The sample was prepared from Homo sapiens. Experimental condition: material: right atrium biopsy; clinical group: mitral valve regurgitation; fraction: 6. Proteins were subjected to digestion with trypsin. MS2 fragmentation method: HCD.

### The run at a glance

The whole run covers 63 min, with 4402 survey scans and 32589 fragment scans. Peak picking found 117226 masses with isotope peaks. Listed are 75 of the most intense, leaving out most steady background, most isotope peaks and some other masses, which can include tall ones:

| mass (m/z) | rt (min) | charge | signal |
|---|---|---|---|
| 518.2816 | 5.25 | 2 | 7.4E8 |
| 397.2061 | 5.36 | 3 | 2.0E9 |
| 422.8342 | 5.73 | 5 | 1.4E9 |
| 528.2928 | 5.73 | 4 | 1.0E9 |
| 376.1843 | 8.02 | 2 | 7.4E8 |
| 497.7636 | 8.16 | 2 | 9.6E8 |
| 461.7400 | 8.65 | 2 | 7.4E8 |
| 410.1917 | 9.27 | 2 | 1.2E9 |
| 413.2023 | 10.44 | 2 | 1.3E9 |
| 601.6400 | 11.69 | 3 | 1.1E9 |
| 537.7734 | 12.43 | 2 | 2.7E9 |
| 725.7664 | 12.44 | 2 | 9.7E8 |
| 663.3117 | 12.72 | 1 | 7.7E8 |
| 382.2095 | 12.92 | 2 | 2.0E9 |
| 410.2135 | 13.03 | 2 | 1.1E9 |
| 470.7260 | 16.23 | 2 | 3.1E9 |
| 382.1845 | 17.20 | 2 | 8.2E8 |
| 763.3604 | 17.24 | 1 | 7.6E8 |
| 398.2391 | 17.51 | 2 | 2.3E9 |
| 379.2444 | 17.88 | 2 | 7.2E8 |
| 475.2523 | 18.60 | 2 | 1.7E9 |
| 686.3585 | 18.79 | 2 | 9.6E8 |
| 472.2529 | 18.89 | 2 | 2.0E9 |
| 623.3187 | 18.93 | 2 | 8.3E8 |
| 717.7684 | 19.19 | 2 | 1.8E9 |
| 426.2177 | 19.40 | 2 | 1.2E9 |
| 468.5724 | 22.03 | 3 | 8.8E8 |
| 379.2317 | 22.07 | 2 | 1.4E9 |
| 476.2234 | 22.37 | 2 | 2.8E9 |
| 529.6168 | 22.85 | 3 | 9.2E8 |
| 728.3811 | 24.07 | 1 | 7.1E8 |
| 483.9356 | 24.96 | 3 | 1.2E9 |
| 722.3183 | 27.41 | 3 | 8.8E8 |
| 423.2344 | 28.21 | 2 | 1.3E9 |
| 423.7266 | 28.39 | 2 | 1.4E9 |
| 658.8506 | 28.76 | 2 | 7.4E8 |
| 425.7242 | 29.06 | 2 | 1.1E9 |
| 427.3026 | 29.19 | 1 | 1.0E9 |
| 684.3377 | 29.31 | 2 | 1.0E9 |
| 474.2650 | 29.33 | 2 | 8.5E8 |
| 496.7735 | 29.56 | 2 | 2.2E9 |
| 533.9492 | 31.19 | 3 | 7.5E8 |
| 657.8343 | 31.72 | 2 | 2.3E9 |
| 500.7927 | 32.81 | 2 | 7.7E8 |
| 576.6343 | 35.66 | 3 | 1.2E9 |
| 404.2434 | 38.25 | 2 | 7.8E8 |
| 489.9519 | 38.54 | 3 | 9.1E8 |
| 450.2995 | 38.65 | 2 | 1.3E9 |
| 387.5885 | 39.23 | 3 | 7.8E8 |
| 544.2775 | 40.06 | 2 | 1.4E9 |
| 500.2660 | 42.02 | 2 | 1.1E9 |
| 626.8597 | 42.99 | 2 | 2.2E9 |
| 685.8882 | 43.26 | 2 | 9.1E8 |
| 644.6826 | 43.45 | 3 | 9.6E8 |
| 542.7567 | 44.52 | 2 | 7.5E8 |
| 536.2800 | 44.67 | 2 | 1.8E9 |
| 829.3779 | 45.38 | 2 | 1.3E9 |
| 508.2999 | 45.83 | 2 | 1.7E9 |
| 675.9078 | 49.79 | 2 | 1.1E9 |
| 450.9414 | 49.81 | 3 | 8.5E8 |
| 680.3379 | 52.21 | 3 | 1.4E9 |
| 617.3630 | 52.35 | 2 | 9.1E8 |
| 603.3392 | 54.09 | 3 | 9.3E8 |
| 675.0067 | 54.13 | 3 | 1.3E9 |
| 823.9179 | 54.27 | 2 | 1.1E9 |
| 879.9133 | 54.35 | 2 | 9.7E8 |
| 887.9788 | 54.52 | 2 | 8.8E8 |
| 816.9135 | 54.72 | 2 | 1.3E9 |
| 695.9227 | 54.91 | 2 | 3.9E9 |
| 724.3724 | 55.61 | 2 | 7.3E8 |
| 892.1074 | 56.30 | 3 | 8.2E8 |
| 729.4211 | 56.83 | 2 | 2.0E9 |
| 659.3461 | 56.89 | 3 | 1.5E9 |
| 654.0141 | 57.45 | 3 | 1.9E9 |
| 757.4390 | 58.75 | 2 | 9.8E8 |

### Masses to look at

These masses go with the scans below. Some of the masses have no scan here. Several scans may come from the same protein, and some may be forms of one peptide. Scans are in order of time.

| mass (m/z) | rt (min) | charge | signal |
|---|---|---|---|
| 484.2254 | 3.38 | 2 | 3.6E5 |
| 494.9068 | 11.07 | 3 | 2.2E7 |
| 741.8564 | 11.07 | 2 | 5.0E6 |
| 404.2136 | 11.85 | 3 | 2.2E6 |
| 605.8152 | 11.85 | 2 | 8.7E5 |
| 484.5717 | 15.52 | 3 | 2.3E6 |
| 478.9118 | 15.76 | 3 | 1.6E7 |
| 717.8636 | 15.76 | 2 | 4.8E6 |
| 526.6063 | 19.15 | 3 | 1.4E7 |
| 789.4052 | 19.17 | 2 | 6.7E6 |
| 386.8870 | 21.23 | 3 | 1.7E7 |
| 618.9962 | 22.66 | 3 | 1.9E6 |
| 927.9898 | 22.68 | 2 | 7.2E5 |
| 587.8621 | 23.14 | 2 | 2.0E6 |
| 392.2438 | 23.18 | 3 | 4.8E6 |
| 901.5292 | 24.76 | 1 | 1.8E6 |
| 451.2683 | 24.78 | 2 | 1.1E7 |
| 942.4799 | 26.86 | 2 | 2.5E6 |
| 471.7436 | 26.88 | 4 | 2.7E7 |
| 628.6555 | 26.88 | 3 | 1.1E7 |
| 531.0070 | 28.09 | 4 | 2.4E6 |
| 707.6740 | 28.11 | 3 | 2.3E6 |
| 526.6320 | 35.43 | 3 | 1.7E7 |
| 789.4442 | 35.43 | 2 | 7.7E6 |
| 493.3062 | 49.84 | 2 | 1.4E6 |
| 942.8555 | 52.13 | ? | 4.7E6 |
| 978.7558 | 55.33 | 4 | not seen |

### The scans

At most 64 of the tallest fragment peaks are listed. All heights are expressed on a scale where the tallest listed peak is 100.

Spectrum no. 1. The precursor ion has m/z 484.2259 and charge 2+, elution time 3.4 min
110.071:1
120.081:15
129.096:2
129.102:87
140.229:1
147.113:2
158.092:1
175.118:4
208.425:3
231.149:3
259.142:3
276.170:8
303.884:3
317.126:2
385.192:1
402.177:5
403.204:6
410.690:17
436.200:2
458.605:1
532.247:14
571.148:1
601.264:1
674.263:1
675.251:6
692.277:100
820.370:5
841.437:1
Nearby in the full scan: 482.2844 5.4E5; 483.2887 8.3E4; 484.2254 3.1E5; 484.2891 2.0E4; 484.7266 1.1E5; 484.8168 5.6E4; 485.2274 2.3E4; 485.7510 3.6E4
ID: FKC[Carbamidomethyl]ENNR (very high, 99%)
Source protein: Prolow-density lipoprotein receptor-related protein 1 (LRP1, Q07954)
Explained peaks: 692.277 y5 | 410.690 y6^2 | 120.081 imm. F | 532.247 y4 | 276.170 b2 | 403.204 y3 | 675.251 y5-NH3 | 402.177 y6-NH3^2 | 820.370 y6 | 175.118 y1 | 259.142 b2-NH3 | 436.200 b3 | 158.092 y1-NH3 | 674.263 y5-H2O | 385.192 y3-H2O

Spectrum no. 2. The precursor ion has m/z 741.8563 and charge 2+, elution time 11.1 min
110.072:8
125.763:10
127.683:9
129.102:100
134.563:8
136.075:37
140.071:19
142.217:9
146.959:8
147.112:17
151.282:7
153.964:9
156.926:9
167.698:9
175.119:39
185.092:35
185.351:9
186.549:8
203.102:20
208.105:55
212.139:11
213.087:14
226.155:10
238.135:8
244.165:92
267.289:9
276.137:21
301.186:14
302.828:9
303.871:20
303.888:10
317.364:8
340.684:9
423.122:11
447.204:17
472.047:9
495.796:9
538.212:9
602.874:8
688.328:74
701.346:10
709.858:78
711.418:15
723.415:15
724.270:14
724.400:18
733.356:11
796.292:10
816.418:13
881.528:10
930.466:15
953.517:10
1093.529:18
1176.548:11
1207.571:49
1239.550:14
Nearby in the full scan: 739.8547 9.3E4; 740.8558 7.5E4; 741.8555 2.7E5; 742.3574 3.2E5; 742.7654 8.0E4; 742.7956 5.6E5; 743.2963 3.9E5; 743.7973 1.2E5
ID: M[Oxidation]KNYNKPW[Dioxidation]EPK (high, 85%)
Source protein: ATP synthase F(0) complex subunit 8 (MT-ATP8, P03928)
Explained peaks: 129.102 y1-H2O | 244.165 y2 | 709.858 prec-CH4SO^2 | 688.328 y5 | 1207.571 y9 | 136.075 imm. Y | 276.137 b2 | 1093.529 y8 | 147.112 y1 | 930.466 y7 | 1239.550 b9 | 816.418 y6 | 212.139 b2-CH4SO | 226.155 y2-H2O

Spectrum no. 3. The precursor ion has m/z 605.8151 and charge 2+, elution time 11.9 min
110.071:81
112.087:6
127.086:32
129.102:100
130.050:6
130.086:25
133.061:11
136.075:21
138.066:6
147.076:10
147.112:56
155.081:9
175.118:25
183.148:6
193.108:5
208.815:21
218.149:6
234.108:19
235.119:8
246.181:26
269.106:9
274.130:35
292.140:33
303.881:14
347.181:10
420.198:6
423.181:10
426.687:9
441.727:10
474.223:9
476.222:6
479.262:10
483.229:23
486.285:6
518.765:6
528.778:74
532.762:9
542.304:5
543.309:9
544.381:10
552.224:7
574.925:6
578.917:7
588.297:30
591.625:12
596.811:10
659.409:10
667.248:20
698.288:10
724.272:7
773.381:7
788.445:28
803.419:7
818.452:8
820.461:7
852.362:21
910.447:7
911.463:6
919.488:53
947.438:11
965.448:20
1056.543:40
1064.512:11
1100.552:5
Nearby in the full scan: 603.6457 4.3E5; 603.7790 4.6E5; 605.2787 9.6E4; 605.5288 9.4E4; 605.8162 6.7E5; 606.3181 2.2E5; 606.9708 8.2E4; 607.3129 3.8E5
ID: GPHMEDGKLVK (very high, 99%)
Source protein: Ribosomal protein uL3-like (RPL3L, Q92901)
Explained peaks: 129.102 y1-H2O | 110.071 imm. H | 528.778 y9^2 | 147.112 y1 | 919.488 y8 | 1056.543 y9 | 274.130 b3-H2O | 292.140 b3 | 127.086 a2 | 788.445 y7 | 246.181 y2 | 130.086 y1-NH3 | 483.229 b9^2 | 852.362 b8 | 965.448 b9 | 667.248 b6 | 1064.512 b10 | 947.438 b9-H2O | 544.381 y5 | 659.409 y6 | 596.811 prec-H2O^2 | 423.181 b4 | 532.762 b10^2 | 269.106 int(HM) | 474.223 b9-H2O^2 | 426.687 b8^2 | 155.081 b2 | 235.119 int(PH) | 724.272 b7 | 552.224 b5

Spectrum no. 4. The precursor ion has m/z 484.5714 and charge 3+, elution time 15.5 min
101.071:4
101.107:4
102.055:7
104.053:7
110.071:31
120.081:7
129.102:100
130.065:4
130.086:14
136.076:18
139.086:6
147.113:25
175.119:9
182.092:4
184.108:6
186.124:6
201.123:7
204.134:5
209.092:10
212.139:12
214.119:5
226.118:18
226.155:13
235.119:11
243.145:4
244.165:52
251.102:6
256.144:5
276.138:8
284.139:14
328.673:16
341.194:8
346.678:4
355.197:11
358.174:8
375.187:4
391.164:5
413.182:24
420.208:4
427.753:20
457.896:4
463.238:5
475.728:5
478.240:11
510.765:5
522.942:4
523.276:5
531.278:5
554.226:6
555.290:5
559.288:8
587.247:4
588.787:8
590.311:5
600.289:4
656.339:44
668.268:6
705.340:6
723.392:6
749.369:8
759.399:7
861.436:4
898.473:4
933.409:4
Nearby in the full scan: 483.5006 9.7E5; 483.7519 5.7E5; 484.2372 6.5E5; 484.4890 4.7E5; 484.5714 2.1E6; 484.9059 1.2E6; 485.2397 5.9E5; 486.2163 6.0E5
Relative to scan 2, this peptide measures about 31.01 Da lighter. Recurring here: scan 2's b2, y1 and y2.
ID: M[Oxidation]KN[Deamidated]YNKPWEPK (very high, 99%)
Source protein: ATP synthase F(0) complex subunit 8 (MT-ATP8, P03928)
Explained peaks: 129.102 y1-H2O | 244.165 y2 | 656.339 y5 | 147.113 y1 | 413.182 int(PWE) | 136.076 imm. Y | 328.673 y5^2 | 130.086 y1-NH3 | 226.155 y2-H2O | 212.139 b2-CH4SO | 355.197 y3-H2O | 588.787 y9^2 | 276.138 b2 | 559.288 y4 | 104.053 imm. M | 102.055 imm. E | 668.268 b5 | 554.226 b4 | 531.278 y8^2 | 391.164 b3 | 463.238 prec-CH4SO^3 | 101.107 imm. K | 898.473 y7

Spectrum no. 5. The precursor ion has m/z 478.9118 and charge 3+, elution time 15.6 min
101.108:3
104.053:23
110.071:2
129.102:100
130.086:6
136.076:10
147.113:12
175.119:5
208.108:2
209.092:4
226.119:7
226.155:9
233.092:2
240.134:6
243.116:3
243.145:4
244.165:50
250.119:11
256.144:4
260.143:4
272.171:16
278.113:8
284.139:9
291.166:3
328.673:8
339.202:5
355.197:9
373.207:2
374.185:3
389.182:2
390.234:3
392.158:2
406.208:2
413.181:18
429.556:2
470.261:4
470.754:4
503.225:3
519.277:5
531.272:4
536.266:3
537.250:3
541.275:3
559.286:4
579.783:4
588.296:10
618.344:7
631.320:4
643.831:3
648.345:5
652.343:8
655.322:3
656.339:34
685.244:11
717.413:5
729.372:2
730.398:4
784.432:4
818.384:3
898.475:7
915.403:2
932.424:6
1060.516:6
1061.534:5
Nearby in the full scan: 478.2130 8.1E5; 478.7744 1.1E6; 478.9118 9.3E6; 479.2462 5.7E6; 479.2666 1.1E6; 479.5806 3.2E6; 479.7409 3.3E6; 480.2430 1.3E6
Against scan 4, this peptide measures about 16.98 Da lighter. Shared peaks include that scan's y1, y2, y4, y5, y5^2, y7 and y8^2. Moved by the same mass: scan 4's b3 to 374.185, b4 to 537.250.
ID: MKNYNKPWEPK (very high, 99%)
Source protein: ATP synthase F(0) complex subunit 8 (MT-ATP8, P03928)
Explained peaks: 129.102 y1-H2O | 244.165 y2 | 656.339 y5 | 104.053 imm. M | 413.181 int(PWE) | 147.113 y1 | 250.119 int(NY-CO) | 588.296 y9^2 | 136.076 imm. Y | 284.139 int(PW) | 226.155 y2-H2O | 355.197 y3-H2O | 328.673 y5^2 | 652.343 y10^2 | 278.113 int(NY) | 898.475 y7 | 130.086 y1-NH3 | 1061.534 y8 | 531.272 y8^2 | 260.143 b2 | 243.145 int(KN) | 256.144 int(PW-CO) | 559.286 y4 | 579.783 y9-NH3^2 | 784.432 y6 | 374.185 b3 | 541.275 y4-H2O | 643.831 y10-NH3^2 | 243.116 b2-NH3 | 537.250 b4 | 101.108 imm. K | 392.158 int(NYN) | 406.208 int(KNY) | 373.207 y3

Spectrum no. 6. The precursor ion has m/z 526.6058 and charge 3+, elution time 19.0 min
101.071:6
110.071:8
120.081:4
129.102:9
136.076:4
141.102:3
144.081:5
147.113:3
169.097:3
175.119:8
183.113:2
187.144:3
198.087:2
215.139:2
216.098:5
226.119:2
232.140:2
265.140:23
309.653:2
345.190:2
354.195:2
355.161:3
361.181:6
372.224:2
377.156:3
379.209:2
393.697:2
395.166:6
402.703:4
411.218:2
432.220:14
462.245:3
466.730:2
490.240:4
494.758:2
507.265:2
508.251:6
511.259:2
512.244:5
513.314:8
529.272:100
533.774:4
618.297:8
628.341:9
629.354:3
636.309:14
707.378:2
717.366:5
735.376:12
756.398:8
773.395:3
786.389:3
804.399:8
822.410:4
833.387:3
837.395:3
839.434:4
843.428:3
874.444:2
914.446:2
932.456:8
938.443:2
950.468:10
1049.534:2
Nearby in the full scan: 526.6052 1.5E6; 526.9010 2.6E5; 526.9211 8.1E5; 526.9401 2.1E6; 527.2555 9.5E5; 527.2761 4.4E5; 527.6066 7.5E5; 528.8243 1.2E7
ID: EQHLQVSQVPAGER (very high, 99%)
Source protein: Xin actin-binding repeat-containing protein 1 (XIRP1, Q702N8)
Explained peaks: 529.272 y5 | 265.140 y5^2 | 636.309 b5 | 432.220 y4 | 735.376 b6 | 950.468 b8 | 628.341 y6 | 618.297 b5-H2O | 932.456 b8-H2O | 175.119 y1 | 804.399 b7-H2O | 110.071 imm. H | 756.398 y7 | 101.071 imm. Q | 361.181 y3 | 395.166 b3 | 508.251 b4 | 512.244 y5-NH3 | 216.098 int(SQ) | 717.366 b6-H2O | 490.240 b4-H2O | 822.410 b7 | 402.703 b7-H2O^2 | 169.097 int(PA) | 377.156 b3-H2O | 355.161 int(PAGE) | 843.428 y8 | 141.102 int(PA-CO) | 507.265 int(QHLQ) | 309.653 b5-H2O^2 | 707.378 a6 | 226.119 int(PAG) | 379.209 int(QHL) | 511.259 y5-H2O | 466.730 b8-H2O^2 | 1049.534 b9 | 198.087 b3^2

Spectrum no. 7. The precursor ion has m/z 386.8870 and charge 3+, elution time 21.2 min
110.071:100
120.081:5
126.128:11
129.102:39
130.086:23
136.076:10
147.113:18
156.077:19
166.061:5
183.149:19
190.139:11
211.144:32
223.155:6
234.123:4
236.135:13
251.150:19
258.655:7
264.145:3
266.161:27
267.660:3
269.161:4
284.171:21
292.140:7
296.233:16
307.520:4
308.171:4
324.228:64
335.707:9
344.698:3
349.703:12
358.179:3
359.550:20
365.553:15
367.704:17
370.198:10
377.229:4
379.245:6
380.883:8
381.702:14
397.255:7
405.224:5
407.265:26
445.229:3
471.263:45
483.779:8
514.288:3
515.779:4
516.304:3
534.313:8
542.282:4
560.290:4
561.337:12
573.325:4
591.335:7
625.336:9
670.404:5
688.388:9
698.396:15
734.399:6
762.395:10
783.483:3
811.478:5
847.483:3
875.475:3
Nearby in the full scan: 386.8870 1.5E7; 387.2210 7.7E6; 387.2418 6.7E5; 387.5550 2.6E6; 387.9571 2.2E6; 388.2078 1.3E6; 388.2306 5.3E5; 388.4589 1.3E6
ID: no confident match

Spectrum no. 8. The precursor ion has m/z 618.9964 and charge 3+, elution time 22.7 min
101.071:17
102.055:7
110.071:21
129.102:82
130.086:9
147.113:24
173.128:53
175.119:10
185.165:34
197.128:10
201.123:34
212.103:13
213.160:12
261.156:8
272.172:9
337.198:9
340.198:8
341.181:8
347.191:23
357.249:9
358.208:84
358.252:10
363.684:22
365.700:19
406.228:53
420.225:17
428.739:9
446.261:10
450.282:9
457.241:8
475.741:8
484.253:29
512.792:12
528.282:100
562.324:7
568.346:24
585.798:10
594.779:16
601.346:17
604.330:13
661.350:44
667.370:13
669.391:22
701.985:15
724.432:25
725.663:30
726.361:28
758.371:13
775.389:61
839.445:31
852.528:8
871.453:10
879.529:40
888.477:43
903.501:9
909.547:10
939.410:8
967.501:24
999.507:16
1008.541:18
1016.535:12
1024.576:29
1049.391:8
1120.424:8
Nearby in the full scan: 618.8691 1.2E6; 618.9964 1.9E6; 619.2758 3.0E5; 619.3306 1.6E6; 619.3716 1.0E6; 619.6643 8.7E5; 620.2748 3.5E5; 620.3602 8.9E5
ID: KAHIM[Oxidation]EIQLNGGTVAEK (very high, 99%)
Source protein: Ribosomal protein uL3-like (RPL3L, Q92901)
Explained peaks: 129.102 y1-H2O | 775.389 y8 | 661.350 y7 | 888.477 y9 | 839.445 b7 | 484.253 b8^2 | 726.361 b6 | 147.113 y1 | 967.501 b8 | 347.191 y3 | 363.684 b6^2 | 110.071 imm. H | 101.071 imm. Q | 420.225 b7^2 | 999.507 y10-NH3 | 758.371 y8-NH3 | 604.330 y6 | 1016.535 y10 | 446.261 y4 | 871.453 y9-NH3 | 130.086 y1-NH3 | 903.501 b8-CH4SO | 450.282 b4 | 337.198 b3 | 475.741 b8-NH3^2 | 102.055 imm. E
Further peaks fit a co-eluting peptide: LVDGKGVPIPNK, 2+, precursor 618.87. Ions: 213.160 b2 | 261.156 y2 | 358.208 y3 | 568.346 y5 | 669.391 b7 | 724.432 y7 | 852.528 y8 | 879.529 b9 | 909.547 y9 | 1024.576 y10

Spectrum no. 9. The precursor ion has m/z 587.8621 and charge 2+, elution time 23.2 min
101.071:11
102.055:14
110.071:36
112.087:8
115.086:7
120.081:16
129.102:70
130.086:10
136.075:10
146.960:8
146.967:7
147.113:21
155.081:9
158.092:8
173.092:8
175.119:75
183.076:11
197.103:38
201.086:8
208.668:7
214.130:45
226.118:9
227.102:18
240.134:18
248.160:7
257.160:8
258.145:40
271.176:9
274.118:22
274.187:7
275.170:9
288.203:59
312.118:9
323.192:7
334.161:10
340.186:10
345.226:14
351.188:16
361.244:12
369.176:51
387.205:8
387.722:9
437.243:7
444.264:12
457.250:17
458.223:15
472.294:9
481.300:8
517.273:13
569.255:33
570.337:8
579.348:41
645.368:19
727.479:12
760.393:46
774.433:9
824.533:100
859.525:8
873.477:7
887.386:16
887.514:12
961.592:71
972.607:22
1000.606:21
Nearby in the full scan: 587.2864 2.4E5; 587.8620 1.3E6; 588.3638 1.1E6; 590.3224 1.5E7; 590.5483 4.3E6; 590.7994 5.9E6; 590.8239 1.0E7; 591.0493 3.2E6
ID: GRHPGVIGLLR (very high, 99%)
Source protein: 60 kDa lysophospholipase (ASPG, Q86U10)
Explained peaks: 824.533 y8 | 175.119 y1 | 961.592 y9 | 288.203 y2 | 214.130 b2 | 579.348 prec-NH3^2 | 197.103 b2-NH3 | 110.071 imm. H | 972.607 a10 | 1000.606 b10 | 351.188 b3 | 444.264 b9^2 | 727.479 y7 | 887.514 b9 | 334.161 b3-NH3 | 271.176 y2-NH3 | 155.081 int(PG) | 387.722 b8^2 | 774.433 b8 | 859.525 a9 | 158.092 y1-NH3 | 112.087 imm. R-NH3 | 481.300 y9^2 | 323.192 a3

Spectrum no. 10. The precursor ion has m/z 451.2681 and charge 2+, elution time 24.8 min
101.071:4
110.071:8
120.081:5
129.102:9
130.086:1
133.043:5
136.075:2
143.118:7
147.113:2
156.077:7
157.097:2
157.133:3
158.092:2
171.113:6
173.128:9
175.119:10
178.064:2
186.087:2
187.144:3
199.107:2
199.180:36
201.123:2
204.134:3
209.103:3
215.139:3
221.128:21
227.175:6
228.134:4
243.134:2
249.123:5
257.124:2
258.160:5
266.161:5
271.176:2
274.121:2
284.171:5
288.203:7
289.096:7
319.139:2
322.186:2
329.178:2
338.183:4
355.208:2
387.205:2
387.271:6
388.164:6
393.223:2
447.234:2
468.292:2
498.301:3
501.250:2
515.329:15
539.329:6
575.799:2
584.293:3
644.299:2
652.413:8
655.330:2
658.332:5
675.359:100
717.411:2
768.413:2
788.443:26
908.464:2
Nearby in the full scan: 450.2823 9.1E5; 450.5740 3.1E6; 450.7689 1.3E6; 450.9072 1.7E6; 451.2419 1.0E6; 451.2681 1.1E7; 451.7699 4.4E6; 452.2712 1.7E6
ID: IIC[Carbamidomethyl]QVLR (very high, 98%)
Source protein: Xin actin-binding repeat-containing protein 1 (XIRP1, Q702N8) (or a close relative)
Explained peaks: 675.359 y5 | 199.180 a2 | 788.443 y6 | 515.329 y4 | 175.119 y1 | 288.203 y2 | 289.096 int(C[Carbamidomethyl]Q) | 227.175 b2 | 388.164 int(C[Carbamidomethyl]QV) | 387.271 y3 | 658.332 y5-NH3 | 133.043 imm. C(cam) | 101.071 imm. Q | 338.183 y5^2 | 228.134 int(QV) | 498.301 y4-NH3 | 271.176 y2-NH3 | 158.092 y1-NH3 | 501.250 int(IC[Carbamidomethyl]QV) | 274.121 int(IC[Carbamidomethyl]) | 387.205 b3

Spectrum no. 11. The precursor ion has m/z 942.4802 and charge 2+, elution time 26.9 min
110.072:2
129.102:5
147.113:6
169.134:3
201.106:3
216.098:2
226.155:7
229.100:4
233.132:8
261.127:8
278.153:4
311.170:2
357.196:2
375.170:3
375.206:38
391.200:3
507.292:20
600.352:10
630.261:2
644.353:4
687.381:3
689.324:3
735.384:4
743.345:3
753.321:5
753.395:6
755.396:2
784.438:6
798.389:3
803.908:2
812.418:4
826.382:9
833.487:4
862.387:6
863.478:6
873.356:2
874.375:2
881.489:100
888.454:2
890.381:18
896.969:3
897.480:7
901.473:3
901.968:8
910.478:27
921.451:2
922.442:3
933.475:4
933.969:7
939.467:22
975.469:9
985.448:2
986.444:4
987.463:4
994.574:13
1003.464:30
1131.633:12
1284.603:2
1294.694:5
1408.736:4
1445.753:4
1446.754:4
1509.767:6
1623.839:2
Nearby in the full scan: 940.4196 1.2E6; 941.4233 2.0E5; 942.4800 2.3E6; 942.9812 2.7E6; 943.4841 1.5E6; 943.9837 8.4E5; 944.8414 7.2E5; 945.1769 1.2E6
ID: M[Oxidation]LNTNYHLPPSPKPMK (very high, 99%)
Source protein: ATP synthase F(0) complex subunit 8 (MT-ATP8, P03928)
Explained peaks: 881.489 y8 | 375.206 y3 | 1003.464 b8 | 910.478 prec-CH4SO^2 | 939.467 b8-CH4SO | 507.292 int(PPSPK) | 890.381 b7 | 994.574 y9 | 1131.633 y10 | 600.352 y5 | 826.382 b7-CH4SO | 975.469 a8 | 261.127 b2 | 233.132 a2 | 226.155 int(PK) | 933.969 prec-NH3^2 | 147.113 y1 | 863.478 y8-H2O | 784.438 y7 | 862.387 a7 | 1294.694 y11 | 753.321 b6 | 129.102 y1-H2O | 229.100 int(PM) | 812.418 y14^2 | 1446.754 b13-CH4SO isotope | 278.153 y2 | 986.444 b8-NH3 | 1408.736 y12 | 933.475 prec-H2O^2 | 1445.753 b13-CH4SO | 201.106 int(PM-CO) | 687.381 y6 | 689.324 b6-CH4SO | 375.170 b3 | 1284.603 b11 | 311.170 b3-CH4SO | 1623.839 y14 | 755.396 y13^2 | 985.448 b8-H2O | 216.098 int(NT) | 803.908 b14^2 | 873.356 b7-NH3 | 357.196 y3-H2O | 110.072 imm. H

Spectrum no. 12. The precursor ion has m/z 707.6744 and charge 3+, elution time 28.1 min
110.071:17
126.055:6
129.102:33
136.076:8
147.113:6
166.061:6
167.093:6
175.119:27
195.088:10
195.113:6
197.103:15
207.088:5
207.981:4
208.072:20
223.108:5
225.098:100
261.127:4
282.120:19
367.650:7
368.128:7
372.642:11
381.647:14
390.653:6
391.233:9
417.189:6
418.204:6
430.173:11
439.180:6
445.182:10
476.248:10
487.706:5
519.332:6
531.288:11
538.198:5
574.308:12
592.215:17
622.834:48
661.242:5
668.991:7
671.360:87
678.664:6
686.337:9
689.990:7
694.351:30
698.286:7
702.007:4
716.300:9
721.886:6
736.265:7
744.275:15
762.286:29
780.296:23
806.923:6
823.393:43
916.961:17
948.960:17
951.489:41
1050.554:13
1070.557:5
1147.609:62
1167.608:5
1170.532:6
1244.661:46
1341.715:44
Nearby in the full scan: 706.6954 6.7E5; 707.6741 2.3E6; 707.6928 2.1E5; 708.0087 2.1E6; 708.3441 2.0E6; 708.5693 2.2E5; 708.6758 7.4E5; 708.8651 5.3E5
ID: SHGYM[Oxidation]STPPPVKEYLQDR (very high, 99%)
Source protein: Protein FAM210A (FAM210A, Q96ND0)
Explained peaks: 225.098 b2 | 671.360 y11^2 | 1147.609 y9 | 622.834 y10^2 | 1244.661 y10 | 1341.715 y11 | 823.393 y6 | 951.489 y7 | 694.351 y5 | 762.286 b7-H2O | 175.119 y1 | 780.296 b7 | 282.120 b3 | 110.071 imm. H | 592.215 b5 | 948.960 y16^2 | 916.961 y16-CH4SO^2 | 197.103 a2 | 381.647 b7-H2O^2 | 1050.554 y8 | 574.308 y9^2 | 430.173 b8-H2O^2 | 531.288 y4 | 195.088 int(HG) | 445.182 b4 | 476.248 y7^2 | 716.300 b7-CH4SO | 686.337 prec-CH4SO^3 | 391.233 int(PPPV) | 136.076 imm. Y | 368.128 int(GYM[Oxidation]) | 439.180 b8^2 | 390.653 b7^2 | 1170.532 b11 | 195.113 int(PP) | 678.664 y17^3 | 167.093 int(HG-CO) | 519.332 int(PPPVK) | 721.886 y12^2 | 417.189 a4 | 418.204 y3 | 661.242 b6-H2O | 207.088 b2-H2O | 487.706 b9^2

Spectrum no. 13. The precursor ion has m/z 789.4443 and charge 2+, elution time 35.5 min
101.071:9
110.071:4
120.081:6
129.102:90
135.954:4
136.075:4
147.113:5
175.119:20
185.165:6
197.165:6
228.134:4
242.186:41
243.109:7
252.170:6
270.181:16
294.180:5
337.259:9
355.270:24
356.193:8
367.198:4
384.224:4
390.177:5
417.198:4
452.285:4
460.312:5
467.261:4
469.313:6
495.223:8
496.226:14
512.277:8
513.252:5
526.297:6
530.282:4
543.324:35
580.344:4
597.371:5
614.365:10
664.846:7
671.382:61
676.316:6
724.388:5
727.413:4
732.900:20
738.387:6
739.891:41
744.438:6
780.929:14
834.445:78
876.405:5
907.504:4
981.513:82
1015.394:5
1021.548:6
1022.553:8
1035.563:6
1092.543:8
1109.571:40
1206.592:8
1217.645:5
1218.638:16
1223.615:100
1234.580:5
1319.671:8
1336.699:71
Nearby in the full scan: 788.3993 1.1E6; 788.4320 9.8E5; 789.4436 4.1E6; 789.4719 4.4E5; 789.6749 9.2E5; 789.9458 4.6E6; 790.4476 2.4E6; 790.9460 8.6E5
ID: LKINQFYGAPTAVR (very high, 99%)
Source protein: Acetyl-coenzyme A synthetase 2-like, mitochondrial (ACSS1, Q9NUB1)
Explained peaks: 1223.615 y11 | 981.513 y9 | 834.445 y8 | 1336.699 y12 | 671.382 y7 | 242.186 b2 | 1109.571 y10 | 543.324 y5 | 355.270 b3 | 175.119 y1 | 732.900 y13^2 | 780.929 prec-NH3^2 | 614.365 y6 | 337.259 b3-H2O | 101.071 imm. Q | 1206.592 y11-NH3 | 1092.543 y10-NH3 | 356.193 int(INQ) | 1319.671 y12-NH3 | 243.109 int(NQ) | 744.438 b6 | 469.313 b4 | 1035.563 b9 | 526.297 y5-NH3 | 120.081 imm. F | 390.177 int(NQF) | 597.371 b5 | 724.388 y13-NH3^2 | 452.285 b4-NH3 | 580.344 b5-NH3 | 907.504 b7 | 228.134 int(IN) | 136.075 imm. Y | 727.413 b6-NH3

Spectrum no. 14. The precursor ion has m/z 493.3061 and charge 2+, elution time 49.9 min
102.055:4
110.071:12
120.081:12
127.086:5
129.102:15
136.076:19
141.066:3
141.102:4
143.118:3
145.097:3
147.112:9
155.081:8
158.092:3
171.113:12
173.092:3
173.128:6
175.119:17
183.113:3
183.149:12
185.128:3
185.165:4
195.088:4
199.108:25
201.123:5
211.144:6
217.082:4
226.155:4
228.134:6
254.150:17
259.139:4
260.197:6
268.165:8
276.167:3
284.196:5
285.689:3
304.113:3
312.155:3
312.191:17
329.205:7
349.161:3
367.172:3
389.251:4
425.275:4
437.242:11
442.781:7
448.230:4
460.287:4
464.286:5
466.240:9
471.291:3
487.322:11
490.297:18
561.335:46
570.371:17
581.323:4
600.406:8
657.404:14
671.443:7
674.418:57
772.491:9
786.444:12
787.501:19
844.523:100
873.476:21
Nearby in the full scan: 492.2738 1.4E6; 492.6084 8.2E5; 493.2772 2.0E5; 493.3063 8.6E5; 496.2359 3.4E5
ID: TPLLSGKAAK (very high, 99%)
Source protein: Histone-lysine N-methyltransferase, H3 lysine-79 specific (DOT1L, Q8TEK3)
Explained peaks: 674.418 y7 | 561.335 y6 | 199.108 b2 | 787.501 y8 | 312.191 b3 | 129.102 y1-H2O | 171.113 a2 | 147.112 y1 | 442.781 y9^2 | 201.123 y2-NH3 | 284.196 a3 | 425.275 b4

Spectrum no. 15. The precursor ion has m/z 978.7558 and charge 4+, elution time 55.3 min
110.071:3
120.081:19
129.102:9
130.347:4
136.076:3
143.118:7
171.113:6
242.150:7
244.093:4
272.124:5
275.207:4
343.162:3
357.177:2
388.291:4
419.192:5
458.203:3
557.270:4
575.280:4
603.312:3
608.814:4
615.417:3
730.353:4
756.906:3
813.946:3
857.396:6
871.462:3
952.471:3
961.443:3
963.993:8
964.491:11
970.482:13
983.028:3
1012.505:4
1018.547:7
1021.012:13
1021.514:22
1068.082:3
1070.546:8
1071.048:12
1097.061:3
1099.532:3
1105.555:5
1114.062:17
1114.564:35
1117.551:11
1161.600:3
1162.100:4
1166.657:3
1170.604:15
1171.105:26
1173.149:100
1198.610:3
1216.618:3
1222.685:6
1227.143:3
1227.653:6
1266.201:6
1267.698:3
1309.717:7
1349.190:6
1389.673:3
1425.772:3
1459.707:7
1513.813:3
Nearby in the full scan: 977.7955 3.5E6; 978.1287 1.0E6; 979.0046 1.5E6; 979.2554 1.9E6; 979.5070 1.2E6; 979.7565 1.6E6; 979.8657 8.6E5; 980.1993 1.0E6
ID: GLAADQTEALFVGDAILSVNGEDLSSATHDEAVQVLKK (very high, 99%)
Source protein: Alpha-1-syntrophin (SNTA1, Q13424)
Explained peaks: 1114.564 y21^2 isotope | 1171.105 y22^2 isotope | 1021.514 y19^2 isotope | 120.081 imm. F | 1114.062 y21^2 | 1170.604 y22^2 | 1021.012 y19^2 | 970.482 b10 | 1071.048 y20^2 isotope | 964.491 y37^4 | 1117.551 b11 | 129.102 y1-H2O | 963.993 y18^2 | 1070.546 y20^2 | 242.150 b3 | 1459.707 b15 | 143.118 a2 | 1227.653 y23^2 isotope | 171.113 b2 | 857.396 b9 | 1105.555 y21-NH3^2 | 419.192 int(FVGD) | 272.124 int(VGD) | 1162.100 y22-NH3^2 | 275.207 y2 | 1012.505 y19-NH3^2 | 244.093 int(GDA) | 388.291 y3 | 952.471 b10-H2O | 1216.618 b12 | 1166.657 y10 | 615.417 y5 | 1425.772 y13 | 1227.143 y23^2 | 110.071 imm. H | 1198.610 b12-H2O | 1099.532 b11-H2O | 1267.698 y11 | 343.162 int(VGDA) | 1161.600 y22-H2O^2 | 756.906 y14^2 | 357.177 int(GDAI)

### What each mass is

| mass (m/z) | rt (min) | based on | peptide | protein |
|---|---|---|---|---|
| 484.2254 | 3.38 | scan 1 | FKC[Carbamidomethyl]ENNR | LRP1 |
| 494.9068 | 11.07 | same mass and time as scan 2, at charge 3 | M[Oxidation]KNYNKPW[Dioxidation]EPK | MT-ATP8 |
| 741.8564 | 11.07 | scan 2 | M[Oxidation]KNYNKPW[Dioxidation]EPK | MT-ATP8 |
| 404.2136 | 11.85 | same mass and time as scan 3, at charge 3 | GPHMEDGKLVK | RPL3L |
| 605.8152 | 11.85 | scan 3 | GPHMEDGKLVK | RPL3L |
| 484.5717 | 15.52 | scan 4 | M[Oxidation]KN[Deamidated]YNKPWEPK | MT-ATP8 |
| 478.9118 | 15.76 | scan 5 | MKNYNKPWEPK | MT-ATP8 |
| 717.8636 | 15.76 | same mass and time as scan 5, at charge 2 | MKNYNKPWEPK | MT-ATP8 |
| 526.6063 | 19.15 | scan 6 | EQHLQVSQVPAGER | XIRP1 |
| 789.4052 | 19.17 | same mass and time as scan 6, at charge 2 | EQHLQVSQVPAGER | XIRP1 |
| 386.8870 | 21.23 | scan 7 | unassigned | - |
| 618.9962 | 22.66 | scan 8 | KAHIM[Oxidation]EIQLNGGTVAEK | RPL3L |
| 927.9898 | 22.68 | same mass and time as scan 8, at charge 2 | KAHIM[Oxidation]EIQLNGGTVAEK | RPL3L |
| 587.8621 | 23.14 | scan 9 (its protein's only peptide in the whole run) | GRHPGVIGLLR | ASPG (rests on one peptide) |
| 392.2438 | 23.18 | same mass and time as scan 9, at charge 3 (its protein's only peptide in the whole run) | GRHPGVIGLLR | ASPG (rests on one peptide) |
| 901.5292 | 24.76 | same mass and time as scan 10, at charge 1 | IIC[Carbamidomethyl]QVLR | XIRP1 (or a close relative) |
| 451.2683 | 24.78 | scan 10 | IIC[Carbamidomethyl]QVLR | XIRP1 (or a close relative) |
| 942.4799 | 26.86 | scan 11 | M[Oxidation]LNTNYHLPPSPKPMK | MT-ATP8 |
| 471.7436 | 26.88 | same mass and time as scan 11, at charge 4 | M[Oxidation]LNTNYHLPPSPKPMK | MT-ATP8 |
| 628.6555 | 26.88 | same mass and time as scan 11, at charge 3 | M[Oxidation]LNTNYHLPPSPKPMK | MT-ATP8 |
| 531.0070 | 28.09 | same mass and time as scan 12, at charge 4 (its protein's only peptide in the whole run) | SHGYM[Oxidation]STPPPVKEYLQDR | FAM210A (rests on one peptide) |
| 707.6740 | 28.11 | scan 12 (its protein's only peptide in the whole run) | SHGYM[Oxidation]STPPPVKEYLQDR | FAM210A (rests on one peptide) |
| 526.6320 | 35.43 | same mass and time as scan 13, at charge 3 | LKINQFYGAPTAVR | ACSS1 |
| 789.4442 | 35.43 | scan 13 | LKINQFYGAPTAVR | ACSS1 |
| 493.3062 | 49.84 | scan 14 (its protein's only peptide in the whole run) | TPLLSGKAAK | DOT1L (rests on one peptide) |
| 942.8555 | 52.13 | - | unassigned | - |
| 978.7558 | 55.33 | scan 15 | GLAADQTEALFVGDAILSVNGEDLSSATHDEAVQVLKK | SNTA1 |

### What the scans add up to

- Scans 2, 4, 5 and 11: 2 peptides of ATP synthase F(0) complex subunit 8 (MT-ATP8, P03928). These scans cover residues 28-54 of its 68 residues.
- Scans 3 and 8: 2 peptides of Ribosomal protein uL3-like (RPL3L, Q92901). These scans cover residues 177-193 and 290-300 of its 407 residues.
- Scans 6 and 10: 2 peptides of Xin actin-binding repeat-containing protein 1 (XIRP1, Q702N8). These scans cover residues 643-656 and 830-836 of its 1843 residues. 1 of the peptides could also come from a close relative.